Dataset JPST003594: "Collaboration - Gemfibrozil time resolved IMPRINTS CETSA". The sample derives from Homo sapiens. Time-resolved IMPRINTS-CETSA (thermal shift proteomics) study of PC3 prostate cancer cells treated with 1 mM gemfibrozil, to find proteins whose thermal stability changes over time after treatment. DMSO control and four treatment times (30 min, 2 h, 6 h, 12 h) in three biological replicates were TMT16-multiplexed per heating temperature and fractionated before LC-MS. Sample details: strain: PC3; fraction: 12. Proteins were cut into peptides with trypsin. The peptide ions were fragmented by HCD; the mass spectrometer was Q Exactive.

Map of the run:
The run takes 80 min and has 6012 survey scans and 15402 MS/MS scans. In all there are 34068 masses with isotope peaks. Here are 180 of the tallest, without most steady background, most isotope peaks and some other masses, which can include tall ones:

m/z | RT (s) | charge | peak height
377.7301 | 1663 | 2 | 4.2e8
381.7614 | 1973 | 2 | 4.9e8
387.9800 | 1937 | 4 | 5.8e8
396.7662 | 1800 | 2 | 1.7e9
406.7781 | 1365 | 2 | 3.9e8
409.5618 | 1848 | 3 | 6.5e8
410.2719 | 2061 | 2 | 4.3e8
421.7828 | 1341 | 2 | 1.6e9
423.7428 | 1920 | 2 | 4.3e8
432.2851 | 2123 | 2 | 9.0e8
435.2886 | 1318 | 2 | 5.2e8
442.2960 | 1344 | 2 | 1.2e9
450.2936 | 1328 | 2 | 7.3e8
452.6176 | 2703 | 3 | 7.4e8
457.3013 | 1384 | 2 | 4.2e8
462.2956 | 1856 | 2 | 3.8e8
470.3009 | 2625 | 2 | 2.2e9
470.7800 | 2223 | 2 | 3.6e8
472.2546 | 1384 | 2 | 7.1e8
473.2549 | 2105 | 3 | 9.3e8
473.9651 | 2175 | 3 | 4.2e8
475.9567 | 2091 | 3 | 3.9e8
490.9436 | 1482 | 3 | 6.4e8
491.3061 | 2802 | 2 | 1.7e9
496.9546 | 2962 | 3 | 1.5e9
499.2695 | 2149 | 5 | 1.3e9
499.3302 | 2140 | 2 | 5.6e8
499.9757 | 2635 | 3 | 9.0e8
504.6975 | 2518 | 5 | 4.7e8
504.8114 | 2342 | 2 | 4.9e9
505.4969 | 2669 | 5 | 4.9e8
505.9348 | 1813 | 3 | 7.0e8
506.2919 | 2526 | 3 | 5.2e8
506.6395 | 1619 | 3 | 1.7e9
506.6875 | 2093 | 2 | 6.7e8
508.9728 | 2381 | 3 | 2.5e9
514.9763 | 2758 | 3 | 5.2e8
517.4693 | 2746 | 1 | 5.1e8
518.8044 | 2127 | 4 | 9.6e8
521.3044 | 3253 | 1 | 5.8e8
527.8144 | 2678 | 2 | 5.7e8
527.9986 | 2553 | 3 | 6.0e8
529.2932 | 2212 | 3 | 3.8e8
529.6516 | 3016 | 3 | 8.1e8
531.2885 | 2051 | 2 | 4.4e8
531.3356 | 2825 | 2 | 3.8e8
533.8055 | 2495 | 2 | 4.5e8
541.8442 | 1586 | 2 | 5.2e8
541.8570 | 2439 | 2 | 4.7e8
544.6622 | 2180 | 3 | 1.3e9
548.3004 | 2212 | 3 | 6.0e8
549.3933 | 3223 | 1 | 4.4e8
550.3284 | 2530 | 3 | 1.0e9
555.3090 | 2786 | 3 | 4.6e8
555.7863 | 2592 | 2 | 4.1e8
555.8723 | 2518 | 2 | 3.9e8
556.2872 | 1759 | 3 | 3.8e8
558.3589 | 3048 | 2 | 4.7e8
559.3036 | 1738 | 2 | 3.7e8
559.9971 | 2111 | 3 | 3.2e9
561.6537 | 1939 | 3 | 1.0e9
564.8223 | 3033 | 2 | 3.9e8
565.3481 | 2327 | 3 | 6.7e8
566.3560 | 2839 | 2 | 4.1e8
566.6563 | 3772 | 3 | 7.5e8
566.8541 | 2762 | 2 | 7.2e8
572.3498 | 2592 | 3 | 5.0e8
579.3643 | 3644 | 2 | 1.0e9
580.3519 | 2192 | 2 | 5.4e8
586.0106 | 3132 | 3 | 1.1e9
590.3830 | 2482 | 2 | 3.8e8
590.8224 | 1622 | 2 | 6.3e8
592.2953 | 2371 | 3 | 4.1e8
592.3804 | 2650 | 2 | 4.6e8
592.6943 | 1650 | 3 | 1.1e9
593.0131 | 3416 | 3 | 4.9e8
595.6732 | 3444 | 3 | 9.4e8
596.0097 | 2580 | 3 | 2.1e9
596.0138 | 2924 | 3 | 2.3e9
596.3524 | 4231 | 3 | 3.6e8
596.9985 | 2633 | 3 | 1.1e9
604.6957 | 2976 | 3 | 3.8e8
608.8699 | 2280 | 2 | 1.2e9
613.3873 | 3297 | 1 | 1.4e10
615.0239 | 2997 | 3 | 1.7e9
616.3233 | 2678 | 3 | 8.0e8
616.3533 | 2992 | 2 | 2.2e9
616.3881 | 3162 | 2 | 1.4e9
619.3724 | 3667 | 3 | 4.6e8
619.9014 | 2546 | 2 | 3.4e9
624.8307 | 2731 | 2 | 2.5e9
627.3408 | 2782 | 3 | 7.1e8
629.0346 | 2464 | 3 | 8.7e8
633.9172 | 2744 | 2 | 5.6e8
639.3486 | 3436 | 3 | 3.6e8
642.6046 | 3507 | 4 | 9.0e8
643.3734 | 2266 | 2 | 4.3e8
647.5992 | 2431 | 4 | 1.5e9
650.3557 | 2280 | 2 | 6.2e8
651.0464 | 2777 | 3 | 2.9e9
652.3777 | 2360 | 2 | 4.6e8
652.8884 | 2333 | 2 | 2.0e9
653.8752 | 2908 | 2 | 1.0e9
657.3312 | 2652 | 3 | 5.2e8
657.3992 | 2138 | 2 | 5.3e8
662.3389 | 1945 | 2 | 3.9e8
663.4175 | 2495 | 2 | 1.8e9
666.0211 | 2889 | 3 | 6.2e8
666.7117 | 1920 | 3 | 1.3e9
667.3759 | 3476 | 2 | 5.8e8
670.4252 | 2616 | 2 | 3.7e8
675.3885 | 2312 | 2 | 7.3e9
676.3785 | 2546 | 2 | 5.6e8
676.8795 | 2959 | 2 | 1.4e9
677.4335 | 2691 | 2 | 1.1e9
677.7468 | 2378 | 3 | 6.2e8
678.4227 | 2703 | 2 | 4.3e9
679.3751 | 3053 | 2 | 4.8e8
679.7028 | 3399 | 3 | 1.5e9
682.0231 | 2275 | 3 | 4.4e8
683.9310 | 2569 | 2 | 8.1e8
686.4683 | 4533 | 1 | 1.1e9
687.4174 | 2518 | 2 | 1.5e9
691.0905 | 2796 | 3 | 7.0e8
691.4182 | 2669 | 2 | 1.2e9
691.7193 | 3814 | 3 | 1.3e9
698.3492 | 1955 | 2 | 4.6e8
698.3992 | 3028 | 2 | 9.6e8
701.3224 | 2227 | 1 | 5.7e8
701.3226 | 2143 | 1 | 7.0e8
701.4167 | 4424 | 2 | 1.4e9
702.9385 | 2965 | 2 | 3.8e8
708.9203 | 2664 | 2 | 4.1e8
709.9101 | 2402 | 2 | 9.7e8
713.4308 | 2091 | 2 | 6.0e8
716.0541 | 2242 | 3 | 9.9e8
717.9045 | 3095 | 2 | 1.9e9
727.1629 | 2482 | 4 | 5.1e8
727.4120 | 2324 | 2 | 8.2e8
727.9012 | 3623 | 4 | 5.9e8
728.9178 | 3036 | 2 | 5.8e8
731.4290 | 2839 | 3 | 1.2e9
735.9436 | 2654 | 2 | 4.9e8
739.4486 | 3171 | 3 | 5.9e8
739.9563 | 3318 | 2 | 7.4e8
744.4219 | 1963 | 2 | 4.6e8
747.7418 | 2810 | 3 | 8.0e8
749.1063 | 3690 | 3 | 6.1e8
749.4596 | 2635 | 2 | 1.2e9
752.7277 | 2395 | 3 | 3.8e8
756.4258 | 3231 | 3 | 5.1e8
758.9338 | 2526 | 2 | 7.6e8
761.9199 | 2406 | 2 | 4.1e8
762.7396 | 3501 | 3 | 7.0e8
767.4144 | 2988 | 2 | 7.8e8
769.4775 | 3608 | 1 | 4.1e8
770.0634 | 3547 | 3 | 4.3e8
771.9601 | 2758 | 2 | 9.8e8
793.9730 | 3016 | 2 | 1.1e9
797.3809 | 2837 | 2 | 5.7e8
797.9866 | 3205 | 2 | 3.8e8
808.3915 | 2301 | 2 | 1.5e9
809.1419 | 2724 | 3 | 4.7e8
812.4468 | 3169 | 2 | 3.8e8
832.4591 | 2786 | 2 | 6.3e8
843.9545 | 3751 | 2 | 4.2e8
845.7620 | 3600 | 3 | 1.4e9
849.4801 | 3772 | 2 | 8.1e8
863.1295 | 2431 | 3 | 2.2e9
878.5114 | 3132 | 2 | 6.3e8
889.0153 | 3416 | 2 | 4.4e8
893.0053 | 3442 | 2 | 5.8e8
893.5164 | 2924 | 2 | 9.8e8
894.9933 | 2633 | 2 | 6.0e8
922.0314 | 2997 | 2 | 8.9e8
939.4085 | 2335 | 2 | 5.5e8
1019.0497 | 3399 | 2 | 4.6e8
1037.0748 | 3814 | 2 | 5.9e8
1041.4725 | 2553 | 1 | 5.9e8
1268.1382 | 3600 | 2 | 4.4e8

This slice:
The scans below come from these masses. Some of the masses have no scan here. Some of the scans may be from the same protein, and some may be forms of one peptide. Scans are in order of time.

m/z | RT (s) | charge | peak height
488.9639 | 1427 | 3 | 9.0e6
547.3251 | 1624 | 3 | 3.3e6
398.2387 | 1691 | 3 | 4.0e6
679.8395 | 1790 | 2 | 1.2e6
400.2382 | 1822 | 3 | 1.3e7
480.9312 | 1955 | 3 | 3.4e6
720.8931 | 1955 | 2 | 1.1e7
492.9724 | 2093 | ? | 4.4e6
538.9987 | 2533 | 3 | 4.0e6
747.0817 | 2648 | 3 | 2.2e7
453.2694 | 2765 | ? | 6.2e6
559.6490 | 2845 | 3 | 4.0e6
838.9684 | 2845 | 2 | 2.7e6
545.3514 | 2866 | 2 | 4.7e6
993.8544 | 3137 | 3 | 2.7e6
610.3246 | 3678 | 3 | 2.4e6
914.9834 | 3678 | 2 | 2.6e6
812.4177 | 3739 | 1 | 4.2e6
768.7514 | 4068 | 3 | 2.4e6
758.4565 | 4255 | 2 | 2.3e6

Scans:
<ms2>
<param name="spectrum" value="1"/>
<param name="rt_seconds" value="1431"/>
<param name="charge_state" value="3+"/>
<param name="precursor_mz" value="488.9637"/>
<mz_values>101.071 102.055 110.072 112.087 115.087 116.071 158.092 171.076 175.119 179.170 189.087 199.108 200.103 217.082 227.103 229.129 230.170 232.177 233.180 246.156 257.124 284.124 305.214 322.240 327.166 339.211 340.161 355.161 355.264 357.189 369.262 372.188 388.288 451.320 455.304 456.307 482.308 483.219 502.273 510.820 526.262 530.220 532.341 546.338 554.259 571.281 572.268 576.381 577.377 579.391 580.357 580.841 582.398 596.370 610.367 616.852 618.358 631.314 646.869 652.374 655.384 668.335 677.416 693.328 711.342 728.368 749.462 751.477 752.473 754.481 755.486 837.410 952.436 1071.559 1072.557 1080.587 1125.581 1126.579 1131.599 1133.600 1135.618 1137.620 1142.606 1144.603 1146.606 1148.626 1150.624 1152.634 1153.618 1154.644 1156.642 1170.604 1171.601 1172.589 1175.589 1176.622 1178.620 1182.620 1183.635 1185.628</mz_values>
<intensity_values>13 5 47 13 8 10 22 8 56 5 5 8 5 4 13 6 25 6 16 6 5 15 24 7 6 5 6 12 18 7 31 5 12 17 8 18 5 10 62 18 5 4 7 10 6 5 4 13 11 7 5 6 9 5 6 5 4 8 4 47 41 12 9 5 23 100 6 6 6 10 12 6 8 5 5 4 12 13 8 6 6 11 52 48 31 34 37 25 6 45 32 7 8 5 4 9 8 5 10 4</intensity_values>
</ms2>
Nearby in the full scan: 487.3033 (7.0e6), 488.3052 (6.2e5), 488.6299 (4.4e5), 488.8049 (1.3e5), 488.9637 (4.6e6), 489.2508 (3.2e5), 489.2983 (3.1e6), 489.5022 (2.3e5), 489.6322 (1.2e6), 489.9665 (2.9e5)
Fragment assignments:
mz,ion
728.368,y(7)
502.273,y(5)
175.119,y(1)
369.262,b(1)++
305.214,tag ion
711.342,y(7)-NH3
158.092,y(1)-NH3
510.820,b(4)++
284.124,PEG internal
112.087,R-NH3 immonium
101.071,Q immonium
355.161,PEGA internal
546.338,b(5)++
483.219,PEGAQ internal
631.314,y(6)
357.189,y(3)-NH3
229.129,y(2)-NH3
610.367,b(6)++
246.156,y(2)
554.259,PEGAQA internal
102.055,E immonium
257.124,GAQ internal
482.308,b(3)++
Potential peptides:
  [TMTpro]-K[TMTpro]PEGAQAR - 0.99
From: Alpha-taxilin (TXLNA, P40222)

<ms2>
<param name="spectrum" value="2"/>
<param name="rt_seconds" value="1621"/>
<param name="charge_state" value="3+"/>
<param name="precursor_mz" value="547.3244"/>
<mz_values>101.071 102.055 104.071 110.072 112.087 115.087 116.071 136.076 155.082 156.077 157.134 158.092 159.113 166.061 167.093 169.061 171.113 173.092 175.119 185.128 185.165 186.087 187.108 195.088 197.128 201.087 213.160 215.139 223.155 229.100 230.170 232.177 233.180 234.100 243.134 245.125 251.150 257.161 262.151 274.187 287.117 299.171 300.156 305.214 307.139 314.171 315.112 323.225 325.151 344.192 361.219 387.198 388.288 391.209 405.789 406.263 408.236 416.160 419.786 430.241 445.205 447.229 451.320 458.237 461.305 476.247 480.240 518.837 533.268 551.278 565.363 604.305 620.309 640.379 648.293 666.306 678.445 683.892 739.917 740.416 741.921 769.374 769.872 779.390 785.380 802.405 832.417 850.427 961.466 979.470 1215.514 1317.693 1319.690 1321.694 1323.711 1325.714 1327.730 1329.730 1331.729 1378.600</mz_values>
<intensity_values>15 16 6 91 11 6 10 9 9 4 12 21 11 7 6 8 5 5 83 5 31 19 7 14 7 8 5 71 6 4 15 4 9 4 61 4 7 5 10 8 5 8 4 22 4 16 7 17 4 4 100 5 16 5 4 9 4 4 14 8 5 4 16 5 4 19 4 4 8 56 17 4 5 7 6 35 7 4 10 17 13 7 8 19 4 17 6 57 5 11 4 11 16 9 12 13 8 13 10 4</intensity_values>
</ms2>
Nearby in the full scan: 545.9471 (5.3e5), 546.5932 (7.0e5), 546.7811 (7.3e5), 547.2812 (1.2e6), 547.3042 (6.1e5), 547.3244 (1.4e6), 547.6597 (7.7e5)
Fragment assignments:
mz,ion
361.219,y(3)
175.119,y(1)
305.214,tag ion
158.092,y(1)-NH3
476.247,y(4)
802.405,y(7)
101.071,Q immonium
419.786,b(2)++
112.087,R-NH3 immonium
406.263,b(1)
274.187,y(2)
640.379,b(6)++
458.237,y(4)-H2O
257.161,y(2)-NH3
518.837,b(4)++
683.892,b(7)++
344.192,y(3)-NH3
604.305,y(5)
785.380,y(7)-NH3
Potential peptides:
  [TMTpro]-TK[TMTpro]PTQN[Deamidated]SVR - 0.99
From: CTP synthase 1 (CTPS1, P17812) (or a close relative)

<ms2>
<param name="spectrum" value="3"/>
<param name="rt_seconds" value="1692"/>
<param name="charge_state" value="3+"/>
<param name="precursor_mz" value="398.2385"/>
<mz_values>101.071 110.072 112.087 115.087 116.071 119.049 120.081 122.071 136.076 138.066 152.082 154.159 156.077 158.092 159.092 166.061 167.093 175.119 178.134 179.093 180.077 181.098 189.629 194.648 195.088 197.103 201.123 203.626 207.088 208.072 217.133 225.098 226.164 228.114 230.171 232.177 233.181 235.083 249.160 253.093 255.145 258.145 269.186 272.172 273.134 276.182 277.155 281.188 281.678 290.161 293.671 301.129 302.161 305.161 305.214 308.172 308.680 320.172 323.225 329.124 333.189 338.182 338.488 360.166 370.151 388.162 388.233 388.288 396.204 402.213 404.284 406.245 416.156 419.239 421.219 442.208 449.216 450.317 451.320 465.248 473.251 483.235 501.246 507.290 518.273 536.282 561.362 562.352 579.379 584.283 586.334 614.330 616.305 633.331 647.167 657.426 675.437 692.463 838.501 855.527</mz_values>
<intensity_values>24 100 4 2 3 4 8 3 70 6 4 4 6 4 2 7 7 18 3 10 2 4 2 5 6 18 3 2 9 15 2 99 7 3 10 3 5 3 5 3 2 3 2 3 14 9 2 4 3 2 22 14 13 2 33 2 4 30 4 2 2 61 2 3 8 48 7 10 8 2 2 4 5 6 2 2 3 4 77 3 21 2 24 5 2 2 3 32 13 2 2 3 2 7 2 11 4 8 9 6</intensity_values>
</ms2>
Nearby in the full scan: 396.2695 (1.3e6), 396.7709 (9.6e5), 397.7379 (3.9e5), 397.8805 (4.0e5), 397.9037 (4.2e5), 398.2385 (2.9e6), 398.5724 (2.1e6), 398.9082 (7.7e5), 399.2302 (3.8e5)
Fragment assignments:
mz,ion
110.072,H immonium
225.098,SH internal
451.320,y(1)
136.076,Y immonium
338.182,b(3)
388.162,SHY internal
305.214,tag ion
562.352,y(2)-NH3
320.172,b(3)-H2O
501.246,b(4)
101.071,Q immonium
473.251,a(4)
197.103,SH-CO internal
301.129,HY internal
273.134,HY-CO internal
579.379,y(2)
207.088,SH-H2O internal
838.501,y(4)-NH3
370.151,SHY-H2O internal
692.463,y(3)
226.164,y(1)++
855.527,y(4)
249.160,YL-CO internal
675.437,y(3)-NH3
281.678,y(2)-NH3++
614.330,b(5)
201.123,b(2)
483.235,b(4)-H2O
586.334,a(5)
277.155,YL internal
Potential peptides:
  LSHYLQK[TMTpro] - 0.95
From: CTP synthase 1 (CTPS1, P17812)

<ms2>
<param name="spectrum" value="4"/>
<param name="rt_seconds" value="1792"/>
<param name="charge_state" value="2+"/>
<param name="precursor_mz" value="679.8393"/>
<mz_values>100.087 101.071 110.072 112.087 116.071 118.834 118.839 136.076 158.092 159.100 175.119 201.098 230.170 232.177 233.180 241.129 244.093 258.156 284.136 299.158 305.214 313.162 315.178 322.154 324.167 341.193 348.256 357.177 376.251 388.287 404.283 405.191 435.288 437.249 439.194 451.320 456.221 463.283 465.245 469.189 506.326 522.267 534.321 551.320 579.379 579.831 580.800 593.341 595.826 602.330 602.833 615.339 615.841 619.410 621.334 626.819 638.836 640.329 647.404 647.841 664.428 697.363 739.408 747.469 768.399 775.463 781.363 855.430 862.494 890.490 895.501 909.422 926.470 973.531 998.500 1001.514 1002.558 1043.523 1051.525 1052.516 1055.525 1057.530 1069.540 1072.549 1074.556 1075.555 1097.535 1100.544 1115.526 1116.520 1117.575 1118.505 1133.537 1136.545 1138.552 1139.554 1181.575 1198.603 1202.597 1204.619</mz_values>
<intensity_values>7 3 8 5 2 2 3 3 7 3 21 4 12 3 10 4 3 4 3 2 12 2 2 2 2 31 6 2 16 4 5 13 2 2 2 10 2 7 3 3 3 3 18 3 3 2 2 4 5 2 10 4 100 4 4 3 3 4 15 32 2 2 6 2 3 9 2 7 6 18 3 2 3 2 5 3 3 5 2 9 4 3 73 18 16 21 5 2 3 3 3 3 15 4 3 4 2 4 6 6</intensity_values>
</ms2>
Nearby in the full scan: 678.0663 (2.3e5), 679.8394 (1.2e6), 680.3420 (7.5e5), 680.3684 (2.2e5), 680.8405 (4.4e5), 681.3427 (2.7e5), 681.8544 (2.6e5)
Fragment assignments:
mz,ion
647.841,precursor-CH4SO++
175.119,y(1)
890.490,b(6)
534.321,b(3)
376.251,b(1)
647.404,b(4)
405.191,y(3)-CH4SO
305.214,tag ion
775.463,b(5)
158.092,y(1)-NH3
463.283,b(2)
348.256,a(1)
862.494,a(6)
112.087,R-NH3 immonium
258.156,y(2)-CH4SO
619.410,a(4)
101.071,Q immonium
506.326,a(3)
469.189,y(3)
435.288,a(2)
322.154,y(2)
973.531,b(7)-CH4SO
747.469,a(5)
Potential peptides:
  [TMTpro]-ASALQDM[Oxidation]M[Oxidation]R - 0.99
From: Exportin-T (XPOT, O43592)

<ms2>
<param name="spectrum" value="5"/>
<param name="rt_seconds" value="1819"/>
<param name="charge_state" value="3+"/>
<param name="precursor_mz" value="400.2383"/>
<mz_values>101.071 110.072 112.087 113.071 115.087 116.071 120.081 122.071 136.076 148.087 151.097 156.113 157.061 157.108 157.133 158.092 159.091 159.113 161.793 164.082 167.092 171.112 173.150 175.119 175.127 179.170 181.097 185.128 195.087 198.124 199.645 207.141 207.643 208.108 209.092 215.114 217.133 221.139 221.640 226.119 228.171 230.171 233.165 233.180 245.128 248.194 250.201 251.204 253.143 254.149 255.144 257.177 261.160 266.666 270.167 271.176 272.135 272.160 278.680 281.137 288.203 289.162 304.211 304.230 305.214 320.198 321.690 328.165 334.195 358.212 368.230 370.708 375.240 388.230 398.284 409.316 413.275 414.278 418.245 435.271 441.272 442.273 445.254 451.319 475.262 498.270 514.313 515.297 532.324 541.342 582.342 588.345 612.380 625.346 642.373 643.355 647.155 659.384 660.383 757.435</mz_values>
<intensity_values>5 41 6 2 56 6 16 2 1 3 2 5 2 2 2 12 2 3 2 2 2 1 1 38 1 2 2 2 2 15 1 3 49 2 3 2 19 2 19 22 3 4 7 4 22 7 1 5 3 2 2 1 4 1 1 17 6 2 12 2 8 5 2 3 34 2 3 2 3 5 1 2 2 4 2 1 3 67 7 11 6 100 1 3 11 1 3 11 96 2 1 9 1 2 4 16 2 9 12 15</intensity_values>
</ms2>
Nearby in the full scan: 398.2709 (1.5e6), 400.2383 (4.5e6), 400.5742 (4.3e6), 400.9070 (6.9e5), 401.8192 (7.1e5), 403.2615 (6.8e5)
Fragment assignments:
mz,ion
442.273,b(1)
532.324,y(4)
414.278,a(1)
110.072,H immonium
175.119,y(1)
305.214,tag ion
226.119,PQ internal
245.128,PF internal
217.133,PF-CO internal
221.640,b(1)++
271.176,y(2)-NH3
120.081,F immonium
643.355,y(5)-NH3
198.124,PQ-CO internal
757.435,y(6)
158.092,y(1)-NH3
660.383,y(5)
515.297,y(4)-NH3
435.271,y(3)
288.203,y(2)
418.245,y(3)-NH3
112.087,R-NH3 immonium
101.071,Q immonium
358.212,PFL internal
261.160,b(2)-H2O++
334.195,b(3)++
514.313,y(4)-H2O
370.708,y(6)-NH3++
157.108,y(1)-H2O
266.666,y(4)++
270.167,b(2)++
Potential peptides:
  [TMTpro]-HPQPFLR - 0.99
From: Bifunctional glutamate/proline--tRNA ligase (EPRS1, P07814)

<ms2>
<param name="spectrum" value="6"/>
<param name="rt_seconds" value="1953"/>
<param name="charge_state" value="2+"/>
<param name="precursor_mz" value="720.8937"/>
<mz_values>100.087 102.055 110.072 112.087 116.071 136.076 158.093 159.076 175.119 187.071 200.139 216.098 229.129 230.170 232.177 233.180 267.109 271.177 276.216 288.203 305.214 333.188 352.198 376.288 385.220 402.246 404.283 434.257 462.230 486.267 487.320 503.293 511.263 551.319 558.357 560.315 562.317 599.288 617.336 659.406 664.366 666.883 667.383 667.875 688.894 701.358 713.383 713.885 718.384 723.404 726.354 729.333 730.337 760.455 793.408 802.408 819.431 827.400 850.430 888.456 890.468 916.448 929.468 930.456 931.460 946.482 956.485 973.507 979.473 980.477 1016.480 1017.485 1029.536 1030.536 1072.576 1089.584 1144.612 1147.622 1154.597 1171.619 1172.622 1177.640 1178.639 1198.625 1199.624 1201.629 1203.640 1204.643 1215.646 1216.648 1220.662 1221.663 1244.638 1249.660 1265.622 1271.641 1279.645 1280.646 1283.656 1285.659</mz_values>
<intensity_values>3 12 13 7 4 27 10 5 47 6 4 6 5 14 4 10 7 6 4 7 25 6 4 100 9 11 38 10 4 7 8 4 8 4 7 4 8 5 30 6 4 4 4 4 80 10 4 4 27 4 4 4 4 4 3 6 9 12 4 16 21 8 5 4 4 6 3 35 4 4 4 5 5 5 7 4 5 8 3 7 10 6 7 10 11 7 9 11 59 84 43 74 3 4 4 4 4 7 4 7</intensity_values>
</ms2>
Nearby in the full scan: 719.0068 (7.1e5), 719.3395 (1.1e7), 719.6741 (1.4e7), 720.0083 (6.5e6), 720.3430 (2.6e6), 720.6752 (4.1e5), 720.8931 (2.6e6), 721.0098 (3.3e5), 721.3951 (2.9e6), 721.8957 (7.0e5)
Fragment assignments:
mz,ion
376.288,a(1)
688.894,precursor-CH4SO++
175.119,y(1)
404.283,b(1)
973.507,y(10)-CH4SO
617.336,y(6)
718.384,y(7)
305.214,tag ion
890.468,y(9)
402.246,y(3)
701.358,y(7)-NH3
158.093,y(1)-NH3
385.220,y(3)-NH3
819.431,y(8)
487.320,b(2)-CH4SO
288.203,y(2)
558.357,b(3)-CH4SO
486.267,y(4)-NH3
112.087,R-NH3 immonium
271.177,y(2)-NH3
802.408,y(8)-NH3
659.406,b(4)-CH4SO
216.098,TGG internal
560.315,y(5)
551.319,b(2)
1089.584,b(9)-CH4SO
503.293,y(4)
760.455,b(5)-CH4SO
723.404,b(4)
Potential peptides:
  [TMTpro]-VM[Oxidation]ATTGGTNLR - 0.99
From: Probable ATP-dependent RNA helicase DDX6 (DDX6, P26196)

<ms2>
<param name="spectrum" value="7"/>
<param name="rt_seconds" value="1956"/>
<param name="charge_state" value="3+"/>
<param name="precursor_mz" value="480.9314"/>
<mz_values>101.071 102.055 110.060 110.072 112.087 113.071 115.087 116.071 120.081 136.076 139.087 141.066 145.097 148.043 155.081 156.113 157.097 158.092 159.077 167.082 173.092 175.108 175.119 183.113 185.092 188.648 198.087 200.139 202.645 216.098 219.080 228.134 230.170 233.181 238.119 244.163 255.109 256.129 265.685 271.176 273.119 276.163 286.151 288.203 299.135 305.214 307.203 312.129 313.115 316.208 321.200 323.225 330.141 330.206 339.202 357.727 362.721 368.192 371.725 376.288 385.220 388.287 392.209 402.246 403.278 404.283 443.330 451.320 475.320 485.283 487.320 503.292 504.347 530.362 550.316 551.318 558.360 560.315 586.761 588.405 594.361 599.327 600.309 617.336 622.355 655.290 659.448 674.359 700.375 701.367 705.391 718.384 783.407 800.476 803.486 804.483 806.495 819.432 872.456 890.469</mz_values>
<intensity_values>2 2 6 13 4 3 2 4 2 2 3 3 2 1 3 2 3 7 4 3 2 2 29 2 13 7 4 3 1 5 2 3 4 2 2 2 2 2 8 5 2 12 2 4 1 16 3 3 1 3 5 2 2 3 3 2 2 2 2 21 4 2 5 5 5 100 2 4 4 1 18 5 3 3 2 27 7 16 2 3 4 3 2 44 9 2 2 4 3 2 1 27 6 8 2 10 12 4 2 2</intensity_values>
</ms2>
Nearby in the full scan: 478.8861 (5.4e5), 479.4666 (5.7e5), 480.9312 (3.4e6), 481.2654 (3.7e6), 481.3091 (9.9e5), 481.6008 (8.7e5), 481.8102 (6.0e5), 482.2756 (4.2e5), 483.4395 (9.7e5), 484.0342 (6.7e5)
The same neutral mass as scan 6, in a different charge state and at about the same time. Recurring here: that scan's y(2), y(3), y(4), y(5), y(6), y(7), y(8) and y(9).
Fragment assignments:
mz,ion
404.283,b(1)
617.336,y(6)
175.119,y(1)
718.384,y(7)
551.318,b(2)
376.288,a(1)
487.320,b(2)-CH4SO
305.214,tag ion
560.315,y(5)
622.355,b(3)
158.092,y(1)-NH3
558.360,b(3)-CH4SO
216.098,TN internal
402.246,y(3)
503.292,y(4)
271.176,y(2)-NH3
159.077,TG internal
288.203,y(2)
385.220,y(3)-NH3
112.087,R-NH3 immonium
819.432,y(8)
198.087,TN-H2O internal
594.361,a(3)
200.139,NL-CO internal
228.134,NL internal
700.375,y(7)-H2O
141.066,TG-H2O internal
155.081,AT-H2O internal
599.327,y(6)-H2O
600.309,y(6)-NH3
145.097,AT-CO internal
890.469,y(9)
273.119,GTN internal
255.109,GTN-H2O internal
330.141,GGTN internal
173.092,AT internal
219.080,M[Oxidation]A internal
872.456,y(9)-H2O
705.391,b(4)-H2O
485.283,y(4)-H2O
Potential peptides:
  [TMTpro]-VM[Oxidation]ATTGGTNLR - 0.99
From: Probable ATP-dependent RNA helicase DDX6 (DDX6, P26196)

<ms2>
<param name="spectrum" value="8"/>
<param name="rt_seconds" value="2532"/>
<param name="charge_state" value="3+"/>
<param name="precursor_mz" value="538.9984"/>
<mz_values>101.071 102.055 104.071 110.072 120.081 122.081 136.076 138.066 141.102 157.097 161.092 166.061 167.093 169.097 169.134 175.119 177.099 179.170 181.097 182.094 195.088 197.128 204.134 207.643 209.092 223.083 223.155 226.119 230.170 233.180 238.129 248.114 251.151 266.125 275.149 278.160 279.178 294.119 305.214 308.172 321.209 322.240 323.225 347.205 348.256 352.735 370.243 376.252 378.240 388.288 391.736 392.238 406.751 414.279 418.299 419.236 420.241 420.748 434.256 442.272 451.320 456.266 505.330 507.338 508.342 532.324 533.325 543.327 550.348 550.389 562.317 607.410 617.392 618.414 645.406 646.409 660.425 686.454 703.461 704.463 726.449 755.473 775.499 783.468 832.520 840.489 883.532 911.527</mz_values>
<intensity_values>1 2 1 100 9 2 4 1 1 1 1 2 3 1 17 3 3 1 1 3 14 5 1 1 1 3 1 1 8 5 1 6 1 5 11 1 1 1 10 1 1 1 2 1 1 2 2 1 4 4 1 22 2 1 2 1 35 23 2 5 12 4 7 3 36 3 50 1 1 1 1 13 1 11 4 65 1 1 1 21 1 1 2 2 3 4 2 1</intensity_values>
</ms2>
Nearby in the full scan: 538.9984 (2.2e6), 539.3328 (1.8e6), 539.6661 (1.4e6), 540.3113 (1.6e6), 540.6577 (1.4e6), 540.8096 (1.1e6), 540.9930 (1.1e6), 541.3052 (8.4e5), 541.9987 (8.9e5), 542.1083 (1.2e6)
Fragment assignments:
mz,ion
110.072,H immonium
646.409,b(3)
533.325,b(2)
508.342,y(2)
420.241,b(1)
420.748,b(5)++
392.238,b(4)++
704.463,y(4)
169.134,PV-CO internal
195.088,HG internal
607.410,y(3)
451.320,y(1)
618.414,a(3)
305.214,tag ion
505.330,a(2)
266.125,HGA internal
197.128,PV internal
840.489,b(5)
456.266,b(6)++
167.093,HG-CO internal
832.520,y(6)
783.468,b(4)
352.735,y(4)++
775.499,y(5)
883.532,a(6)
911.527,b(6)
755.473,a(4)
141.102,AP-CO internal
226.119,GAP internal
223.155,IH-CO internal
686.454,y(4)-H2O
169.097,AP internal
157.097,VG internal
251.151,IH internal
308.172,IHG internal
Potential peptides:
  [TMTpro]-DLIHGAPVGK[TMTpro] - 0.99
From: Structural maintenance of chromosomes protein 1A (SMC1A, Q14683)

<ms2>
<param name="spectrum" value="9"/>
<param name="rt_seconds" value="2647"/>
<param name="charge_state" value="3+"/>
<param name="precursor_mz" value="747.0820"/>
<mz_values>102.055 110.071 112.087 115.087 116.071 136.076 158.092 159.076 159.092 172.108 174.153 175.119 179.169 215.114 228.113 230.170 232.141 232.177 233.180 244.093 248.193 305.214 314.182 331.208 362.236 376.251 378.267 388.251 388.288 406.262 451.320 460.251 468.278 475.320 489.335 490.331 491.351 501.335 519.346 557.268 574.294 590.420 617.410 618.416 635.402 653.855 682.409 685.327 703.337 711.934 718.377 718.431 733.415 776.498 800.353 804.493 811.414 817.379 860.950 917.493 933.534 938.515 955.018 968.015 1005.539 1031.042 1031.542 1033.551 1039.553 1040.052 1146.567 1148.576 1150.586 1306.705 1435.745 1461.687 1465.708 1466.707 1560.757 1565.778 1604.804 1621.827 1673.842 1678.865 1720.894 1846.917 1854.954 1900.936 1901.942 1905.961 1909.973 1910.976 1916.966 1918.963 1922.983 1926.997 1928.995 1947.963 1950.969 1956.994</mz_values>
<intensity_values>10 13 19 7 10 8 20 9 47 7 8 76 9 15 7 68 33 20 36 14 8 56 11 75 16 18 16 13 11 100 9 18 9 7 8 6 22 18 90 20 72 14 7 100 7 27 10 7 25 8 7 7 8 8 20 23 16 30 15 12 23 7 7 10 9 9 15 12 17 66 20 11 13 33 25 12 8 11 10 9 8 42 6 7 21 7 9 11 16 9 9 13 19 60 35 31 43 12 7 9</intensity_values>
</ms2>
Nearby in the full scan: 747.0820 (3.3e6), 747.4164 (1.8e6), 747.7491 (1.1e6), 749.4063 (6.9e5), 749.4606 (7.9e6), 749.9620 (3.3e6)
Fragment assignments:
mz,ion
618.416,b(3)
406.262,b(1)
519.346,b(2)
175.119,y(1)
331.208,y(3)
574.294,y(5)
305.214,tag ion
159.092,W immonium
1621.827,y(11)
1306.705,y(9)
232.141,y(2)
817.379,y(7)
653.855,y(9)++
703.337,y(6)
1435.745,y(10)
804.493,b(4)
933.534,b(5)
491.351,a(2)
1720.894,y(12)
800.353,y(7)-NH3
557.268,y(5)-NH3
158.092,y(1)-NH3
112.087,R-NH3 immonium
460.251,y(4)
501.335,b(2)-H2O
378.267,a(1)
811.414,y(11)++
860.950,y(12)++
215.114,y(2)-NH3
244.093,NE internal
590.420,a(3)
917.493,y(13)++
314.182,y(3)-NH3
102.055,E immonium
1604.804,y(11)-NH3
711.934,b(7)++
776.498,a(4)
733.415,EGK[TMTpro]N internal
955.018,b(11)++
685.327,y(6)-H2O
718.377,y(10)++
490.331,GK[TMTpro] internal
Potential peptides:
  [TMTpro]-TIVWEGK[TMTpro]NENEVGR - 0.99
From: GDP-mannose 4,6 dehydratase (GMDS, O60547)

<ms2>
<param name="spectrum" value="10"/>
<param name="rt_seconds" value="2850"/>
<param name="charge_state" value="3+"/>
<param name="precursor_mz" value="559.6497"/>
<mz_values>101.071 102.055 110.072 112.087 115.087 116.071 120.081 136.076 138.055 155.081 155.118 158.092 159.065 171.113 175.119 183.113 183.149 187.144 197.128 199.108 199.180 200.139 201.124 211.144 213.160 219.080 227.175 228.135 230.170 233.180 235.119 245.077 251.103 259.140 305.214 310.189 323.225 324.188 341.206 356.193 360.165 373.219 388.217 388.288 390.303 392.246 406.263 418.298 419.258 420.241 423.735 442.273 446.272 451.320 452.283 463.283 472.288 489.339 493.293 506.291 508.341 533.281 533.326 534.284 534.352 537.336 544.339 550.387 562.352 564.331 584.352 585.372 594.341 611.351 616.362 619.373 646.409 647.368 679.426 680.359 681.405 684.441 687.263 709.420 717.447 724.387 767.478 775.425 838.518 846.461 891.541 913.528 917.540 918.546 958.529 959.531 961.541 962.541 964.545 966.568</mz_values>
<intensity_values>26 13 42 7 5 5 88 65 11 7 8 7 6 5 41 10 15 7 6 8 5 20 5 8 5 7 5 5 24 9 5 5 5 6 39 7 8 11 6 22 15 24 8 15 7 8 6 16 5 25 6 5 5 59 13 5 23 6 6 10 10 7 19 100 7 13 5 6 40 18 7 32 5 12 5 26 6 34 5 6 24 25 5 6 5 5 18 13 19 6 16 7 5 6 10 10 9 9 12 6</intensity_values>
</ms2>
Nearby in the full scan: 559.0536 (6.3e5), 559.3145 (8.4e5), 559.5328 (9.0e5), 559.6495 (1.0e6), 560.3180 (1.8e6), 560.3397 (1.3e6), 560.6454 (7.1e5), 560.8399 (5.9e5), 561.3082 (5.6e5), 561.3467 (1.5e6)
Fragment assignments:
mz,ion
534.284,b(2)
175.119,y(1)
305.214,tag ion
647.368,b(3)
585.372,y(5)
101.071,Q immonium
619.373,a(3)
684.441,y(6)
420.241,b(1)
373.219,y(3)
472.288,y(4)
356.193,y(3)-NH3
838.518,y(8)-CH4SO
767.478,y(7)-CH4SO
775.425,b(4)
506.291,a(2)
392.246,a(1)
112.087,R-NH3 immonium
158.092,y(1)-NH3
846.461,b(5)
259.140,y(2)-NH3
966.568,y(9)-CH4SO
228.135,y(4)-NH3++
Potential peptides:
  [TMTpro]-DNIQAM[Oxidation]VIVPTR - 0.99
From: Probable ATP-dependent RNA helicase DDX6 (DDX6, P26196)

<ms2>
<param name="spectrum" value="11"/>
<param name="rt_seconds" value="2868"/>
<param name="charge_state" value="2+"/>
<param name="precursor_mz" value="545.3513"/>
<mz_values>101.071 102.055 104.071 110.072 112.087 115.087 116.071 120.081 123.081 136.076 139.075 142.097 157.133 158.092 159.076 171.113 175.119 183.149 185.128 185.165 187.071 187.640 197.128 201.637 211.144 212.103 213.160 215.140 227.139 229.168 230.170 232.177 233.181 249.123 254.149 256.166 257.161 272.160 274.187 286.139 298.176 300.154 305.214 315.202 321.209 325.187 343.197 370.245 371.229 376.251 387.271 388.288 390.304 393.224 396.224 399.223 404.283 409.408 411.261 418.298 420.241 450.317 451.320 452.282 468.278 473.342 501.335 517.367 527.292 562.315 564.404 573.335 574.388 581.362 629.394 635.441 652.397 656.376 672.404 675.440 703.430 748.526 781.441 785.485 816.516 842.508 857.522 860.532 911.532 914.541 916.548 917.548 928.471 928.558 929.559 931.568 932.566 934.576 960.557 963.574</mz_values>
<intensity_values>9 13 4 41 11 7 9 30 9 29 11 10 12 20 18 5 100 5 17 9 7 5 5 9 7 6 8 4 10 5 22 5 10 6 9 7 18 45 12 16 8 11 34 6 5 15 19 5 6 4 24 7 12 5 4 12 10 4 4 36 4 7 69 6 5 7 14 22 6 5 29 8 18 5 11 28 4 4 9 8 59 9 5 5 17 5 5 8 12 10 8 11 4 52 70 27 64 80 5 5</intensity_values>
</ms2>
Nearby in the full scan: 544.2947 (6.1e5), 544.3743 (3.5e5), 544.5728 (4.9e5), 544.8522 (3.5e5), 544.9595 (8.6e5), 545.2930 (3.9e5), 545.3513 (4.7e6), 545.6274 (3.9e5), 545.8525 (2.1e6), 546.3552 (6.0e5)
Fragment assignments:
mz,ion
175.119,y(1)
703.430,b(4)
418.298,b(1)
305.214,tag ion
387.271,y(3)
517.367,b(2)
158.092,y(1)-NH3
257.161,y(2)-NH3
574.388,b(3)
816.516,b(5)
286.139,VGE internal
102.055,E immonium
390.304,a(1)
399.223,VGEI internal
274.187,y(2)
300.154,GEI internal
112.087,R-NH3 immonium
672.404,y(6)
675.440,a(4)
573.335,y(5)
370.245,y(3)-NH3
Potential peptides:
  [TMTpro]-LVGEIVR - 0.30
  [TMTpro]-IVGEIVR - 0.30
  [TMTpro]-IVGELVR - 0.30
From: Nucleoside diphosphate kinase 3 (NME3, Q13232) (or a close relative)

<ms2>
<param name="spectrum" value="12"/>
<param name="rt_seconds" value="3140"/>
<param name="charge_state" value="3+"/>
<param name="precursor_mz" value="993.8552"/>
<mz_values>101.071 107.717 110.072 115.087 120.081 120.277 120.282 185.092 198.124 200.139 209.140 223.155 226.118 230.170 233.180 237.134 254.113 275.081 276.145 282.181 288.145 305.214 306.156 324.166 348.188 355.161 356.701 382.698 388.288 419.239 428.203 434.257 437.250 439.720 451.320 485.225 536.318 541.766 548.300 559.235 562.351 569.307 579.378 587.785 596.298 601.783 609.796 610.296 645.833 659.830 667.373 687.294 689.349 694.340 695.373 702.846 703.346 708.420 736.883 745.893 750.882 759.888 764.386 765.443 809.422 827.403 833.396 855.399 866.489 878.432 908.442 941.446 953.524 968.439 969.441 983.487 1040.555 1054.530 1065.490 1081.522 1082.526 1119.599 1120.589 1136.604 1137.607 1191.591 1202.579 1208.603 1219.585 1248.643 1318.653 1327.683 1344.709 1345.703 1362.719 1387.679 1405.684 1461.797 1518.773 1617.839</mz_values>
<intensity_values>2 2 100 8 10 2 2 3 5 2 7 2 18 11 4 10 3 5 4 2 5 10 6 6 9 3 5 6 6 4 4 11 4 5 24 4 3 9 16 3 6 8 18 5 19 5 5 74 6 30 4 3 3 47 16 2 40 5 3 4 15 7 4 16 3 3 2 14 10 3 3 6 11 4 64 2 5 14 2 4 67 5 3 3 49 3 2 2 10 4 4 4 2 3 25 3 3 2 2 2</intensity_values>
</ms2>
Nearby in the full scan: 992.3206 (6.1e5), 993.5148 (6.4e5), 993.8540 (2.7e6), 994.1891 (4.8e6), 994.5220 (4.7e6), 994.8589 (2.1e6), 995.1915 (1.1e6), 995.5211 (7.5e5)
Fragment assignments:
mz,ion
110.072,H immonium
610.296,b(7)++
1082.526,b(6)
969.441,b(5)
1137.607,y(8)
694.340,b(9)-H2O++
703.346,b(9)++
659.830,b(8)++
1362.719,y(10)
451.320,y(1)
579.378,y(2)
226.118,PQ internal
548.300,b(2)
765.443,y(4)
695.373,b(3)
750.882,b(10)-H2O++
855.399,b(4)
1054.530,a(6)
434.257,b(1)
953.524,y(6)
120.081,F immonium
305.214,tag ion
1219.585,b(7)
237.134,HV internal
866.489,y(5)
569.307,y(8)++
759.888,b(10)++
209.140,HV-CO internal
306.156,HVS-H2O internal
324.166,HVS internal
562.351,y(2)-NH3
941.446,a(5)
1040.555,y(7)
275.081,C[Carbamidomethyl]N internal
198.124,PQ-CO internal
601.783,b(7)-NH3++
708.420,y(3)
1119.599,y(8)-H2O
437.250,IHVS internal
1318.653,b(8)
1248.643,y(9)-NH3
667.373,a(3)
809.422,b(11)++
1405.684,b(9)
1120.589,y(8)-NH3
559.235,PSSTGE internal
827.403,a(4)
1345.703,y(10)-NH3
1191.591,a(7)
1387.679,b(9)-H2O
185.092,PS internal
1344.709,y(10)-H2O
1461.797,y(11)
1065.490,b(6)-NH3
1617.839,b(11)
1518.773,b(10)
101.071,Q immonium
Potential peptides:
  [TMTpro]-ENFC[Carbamidomethyl]NIHVSLVPQPSSTGEQK[TMTpro] - 0.99
From: CTP synthase 1 (CTPS1, P17812)

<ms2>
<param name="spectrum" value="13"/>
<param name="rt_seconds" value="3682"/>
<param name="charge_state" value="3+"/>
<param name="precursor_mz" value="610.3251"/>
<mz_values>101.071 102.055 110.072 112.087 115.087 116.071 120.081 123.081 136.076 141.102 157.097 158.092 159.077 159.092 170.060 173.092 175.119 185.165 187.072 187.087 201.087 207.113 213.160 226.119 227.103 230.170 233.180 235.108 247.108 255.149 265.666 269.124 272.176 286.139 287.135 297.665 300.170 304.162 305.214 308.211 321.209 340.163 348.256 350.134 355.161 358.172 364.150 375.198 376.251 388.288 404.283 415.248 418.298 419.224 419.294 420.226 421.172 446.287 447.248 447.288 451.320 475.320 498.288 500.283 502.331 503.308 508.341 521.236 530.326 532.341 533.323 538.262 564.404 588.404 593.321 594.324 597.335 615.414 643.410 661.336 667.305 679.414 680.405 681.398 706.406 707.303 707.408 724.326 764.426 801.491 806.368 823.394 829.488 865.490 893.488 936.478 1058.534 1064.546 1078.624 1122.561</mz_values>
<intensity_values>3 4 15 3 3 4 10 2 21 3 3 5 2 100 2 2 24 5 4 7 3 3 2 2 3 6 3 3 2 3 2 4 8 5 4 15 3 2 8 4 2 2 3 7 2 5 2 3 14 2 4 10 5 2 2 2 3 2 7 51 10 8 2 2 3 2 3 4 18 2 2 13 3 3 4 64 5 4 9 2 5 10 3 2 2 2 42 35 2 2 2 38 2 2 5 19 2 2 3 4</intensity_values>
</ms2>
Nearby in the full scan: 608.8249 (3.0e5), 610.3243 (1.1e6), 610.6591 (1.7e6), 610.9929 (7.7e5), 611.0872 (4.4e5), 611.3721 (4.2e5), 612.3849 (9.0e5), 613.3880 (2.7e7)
Fragment assignments:
mz,ion
159.092,W immonium
594.324,b(3)
447.288,b(2)
707.408,b(4)
823.394,y(7)
724.326,y(6)
175.119,y(1)
136.076,Y immonium
936.478,y(8)
530.326,b(3)-CH4SO
376.251,b(1)
538.262,y(4)
679.414,a(4)
643.410,b(4)-CH4SO
272.176,IW-CO internal
305.214,tag ion
350.134,GEY internal
286.139,VGE internal
358.172,y(3)-NH3
158.092,y(1)-NH3
893.488,b(5)
185.165,IV-CO internal
667.305,y(5)
1122.561,y(9)
102.055,E immonium
287.135,y(2)-NH3
521.236,y(4)-NH3
187.072,GE internal
201.087,AE internal
375.198,y(3)
112.087,R-NH3 immonium
157.097,VG internal
235.108,YA internal
300.170,IW internal
348.256,a(1)
421.172,GEYA internal
207.113,YA-CO internal
304.162,y(2)
419.294,a(2)
865.490,a(5)
213.160,IV internal
829.488,b(5)-CH4SO
364.150,EYA internal
159.077,GE-CO internal
173.092,AE-CO internal
806.368,y(7)-NH3
707.303,y(6)-NH3
Potential peptides:
  [TMTpro]-AAM[Oxidation]IWIVGEYAER - 0.99
From: AP-1 complex subunit beta-1 (AP1B1, Q10567) (or a close relative)

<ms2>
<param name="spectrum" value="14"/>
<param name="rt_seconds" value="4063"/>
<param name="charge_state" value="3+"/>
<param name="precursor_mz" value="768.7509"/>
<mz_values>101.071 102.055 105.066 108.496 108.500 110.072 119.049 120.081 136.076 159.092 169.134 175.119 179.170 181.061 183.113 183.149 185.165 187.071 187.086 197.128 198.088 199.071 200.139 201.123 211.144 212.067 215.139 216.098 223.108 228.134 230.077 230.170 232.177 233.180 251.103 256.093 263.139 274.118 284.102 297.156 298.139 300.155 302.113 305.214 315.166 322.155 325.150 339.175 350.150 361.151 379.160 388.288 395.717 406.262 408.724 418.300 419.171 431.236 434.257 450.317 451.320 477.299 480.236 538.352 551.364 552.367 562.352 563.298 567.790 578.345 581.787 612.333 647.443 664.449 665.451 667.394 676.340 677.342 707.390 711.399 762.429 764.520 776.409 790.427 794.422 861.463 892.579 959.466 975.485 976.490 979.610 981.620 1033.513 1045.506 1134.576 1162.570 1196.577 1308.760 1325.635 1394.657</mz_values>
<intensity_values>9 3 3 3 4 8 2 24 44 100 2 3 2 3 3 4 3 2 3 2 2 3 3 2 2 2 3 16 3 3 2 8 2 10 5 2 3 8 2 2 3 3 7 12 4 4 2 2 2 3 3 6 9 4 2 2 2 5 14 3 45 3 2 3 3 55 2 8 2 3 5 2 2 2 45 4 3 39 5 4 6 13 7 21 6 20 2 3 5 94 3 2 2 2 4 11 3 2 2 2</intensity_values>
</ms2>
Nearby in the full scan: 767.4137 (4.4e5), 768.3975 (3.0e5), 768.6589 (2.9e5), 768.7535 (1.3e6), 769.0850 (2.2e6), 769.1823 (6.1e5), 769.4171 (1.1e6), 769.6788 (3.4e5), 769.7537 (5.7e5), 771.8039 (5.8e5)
Fragment assignments:
mz,ion
159.092,W immonium
976.490,b(6)
552.367,y(2)
451.320,y(1)
665.451,y(3)
136.076,Y immonium
677.342,b(3)
790.427,b(4)
861.463,b(5)
216.098,SQ internal
434.257,b(1)
764.520,y(4)
305.214,tag ion
1162.570,b(7)
101.071,Q immonium
274.118,DW-CO internal
563.298,b(2)
302.113,DW internal
762.429,a(4)
251.103,YS internal
315.166,SQV internal
1134.576,a(7)
322.155,WY-CO internal
406.262,a(1)
979.610,y(6)
223.108,YS-CO internal
200.139,NL-CO internal
361.151,YSQ-H2O internal
102.055,E immonium
228.134,NL internal
215.139,IT internal
379.160,YSQ internal
959.466,b(6)-NH3
300.155,LAD internal
892.579,y(5)
197.128,IT-H2O internal
647.443,y(3)-H2O
350.150,WY internal
297.156,SQV-H2O internal
198.088,SQ-H2O internal
1394.657,b(9)-H2O
1325.635,b(8)
187.071,AD internal
Potential peptides:
  [TMTpro]-EENLADWYSQVITK[TMTpro] - 0.99
From: Bifunctional glutamate/proline--tRNA ligase (EPRS1, P07814)

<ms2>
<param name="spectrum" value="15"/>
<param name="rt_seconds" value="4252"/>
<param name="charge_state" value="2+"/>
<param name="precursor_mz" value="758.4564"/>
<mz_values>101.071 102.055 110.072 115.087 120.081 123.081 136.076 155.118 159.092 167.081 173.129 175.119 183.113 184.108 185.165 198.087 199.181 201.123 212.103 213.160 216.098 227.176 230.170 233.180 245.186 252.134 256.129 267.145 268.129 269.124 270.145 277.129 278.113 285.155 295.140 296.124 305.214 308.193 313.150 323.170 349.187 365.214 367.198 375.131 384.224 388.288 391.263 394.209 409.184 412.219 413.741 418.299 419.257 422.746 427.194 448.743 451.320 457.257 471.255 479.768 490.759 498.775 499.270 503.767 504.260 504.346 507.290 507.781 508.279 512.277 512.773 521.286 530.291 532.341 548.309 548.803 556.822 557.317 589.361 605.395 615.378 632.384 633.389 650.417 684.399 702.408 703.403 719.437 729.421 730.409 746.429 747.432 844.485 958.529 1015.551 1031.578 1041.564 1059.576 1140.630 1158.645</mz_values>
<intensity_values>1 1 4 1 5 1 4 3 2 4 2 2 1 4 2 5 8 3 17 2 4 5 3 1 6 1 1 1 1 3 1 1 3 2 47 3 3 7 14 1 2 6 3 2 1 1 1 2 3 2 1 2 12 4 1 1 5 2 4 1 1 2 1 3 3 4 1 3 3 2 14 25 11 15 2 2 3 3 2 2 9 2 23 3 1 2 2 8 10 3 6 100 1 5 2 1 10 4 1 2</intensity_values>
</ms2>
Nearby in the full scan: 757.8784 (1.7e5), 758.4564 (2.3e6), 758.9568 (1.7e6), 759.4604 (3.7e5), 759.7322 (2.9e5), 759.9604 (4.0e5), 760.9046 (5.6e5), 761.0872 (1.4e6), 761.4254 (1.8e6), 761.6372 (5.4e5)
Fragment assignments:
mz,ion
747.432,b(4)
295.140,TNP-H2O internal
633.389,b(3)
532.341,b(2)
313.150,TNP internal
419.257,b(1)
729.421,b(4)-H2O
1041.564,b(7)-H2O
615.378,b(3)-H2O
719.437,a(4)
245.186,y(2)
958.529,b(6)
227.176,y(2)-H2O
1059.576,b(7)
504.346,a(2)
305.214,tag ion
730.409,b(4)-NH3
605.395,a(3)
412.219,PNTV internal
1158.645,b(8)
1140.630,b(8)-H2O
1031.578,a(7)
391.263,a(1)
427.194,TNPN internal
844.485,b(5)
Potential peptides:
  [TMTpro]-NLTNPNTVIIL - 0.99
From: Ras-related protein Rab-14 (RAB14, P61106)

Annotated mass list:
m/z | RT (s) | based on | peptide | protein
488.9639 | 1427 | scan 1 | [TMTpro]-K[TMTpro]PEGAQAR | TXLNA
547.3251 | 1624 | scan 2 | [TMTpro]-TK[TMTpro]PTQN[Deamidated]SVR | CTPS1 (or a close relative)
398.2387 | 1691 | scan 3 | LSHYLQK[TMTpro] | CTPS1
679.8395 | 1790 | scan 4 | [TMTpro]-ASALQDM[Oxidation]M[Oxidation]R | XPOT
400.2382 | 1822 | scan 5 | [TMTpro]-HPQPFLR | EPRS1
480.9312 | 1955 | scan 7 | [TMTpro]-VM[Oxidation]ATTGGTNLR | DDX6
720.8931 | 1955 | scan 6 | [TMTpro]-VM[Oxidation]ATTGGTNLR | DDX6
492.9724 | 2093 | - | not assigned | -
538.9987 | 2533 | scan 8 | [TMTpro]-DLIHGAPVGK[TMTpro] | SMC1A
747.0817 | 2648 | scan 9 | [TMTpro]-TIVWEGK[TMTpro]NENEVGR | GMDS
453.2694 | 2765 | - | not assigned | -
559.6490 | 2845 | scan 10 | [TMTpro]-DNIQAM[Oxidation]VIVPTR | DDX6
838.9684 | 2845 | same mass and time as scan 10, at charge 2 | [TMTpro]-DNIQAM[Oxidation]VIVPTR | DDX6
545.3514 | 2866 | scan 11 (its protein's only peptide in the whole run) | [TMTpro]-LVGEIVR (I or L uncertain) | NME3 (or a close relative) (rests on one peptide)
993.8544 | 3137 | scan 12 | [TMTpro]-ENFC[Carbamidomethyl]NIHVSLVPQPSSTGEQK[TMTpro] | CTPS1
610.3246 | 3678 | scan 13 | [TMTpro]-AAM[Oxidation]IWIVGEYAER | AP1B1 (or a close relative)
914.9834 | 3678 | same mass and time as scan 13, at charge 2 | [TMTpro]-AAM[Oxidation]IWIVGEYAER | AP1B1 (or a close relative)
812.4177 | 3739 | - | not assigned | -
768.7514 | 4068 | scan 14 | [TMTpro]-EENLADWYSQVITK[TMTpro] | EPRS1
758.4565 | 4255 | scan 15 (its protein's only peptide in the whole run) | [TMTpro]-NLTNPNTVIIL | RAB14 (rests on one peptide)

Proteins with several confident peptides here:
- Scans 2, 3 and 12: 3 peptides of CTP synthase 1 (CTPS1, P17812). These scans cover residues 173-202 and 551-557 of its 591 residues. 1 of the peptides could also come from a close relative.
- Scans 5 and 14: 2 peptides of Bifunctional glutamate/proline--tRNA ligase (EPRS1, P07814). These scans cover residues 1021-1034 and 1157-1163 of its 1512 residues.
- Scans 6, 7 and 10: 2 peptides of Probable ATP-dependent RNA helicase DDX6 (DDX6, P26196). These scans cover residues 163-174 and 196-206 of its 483 residues.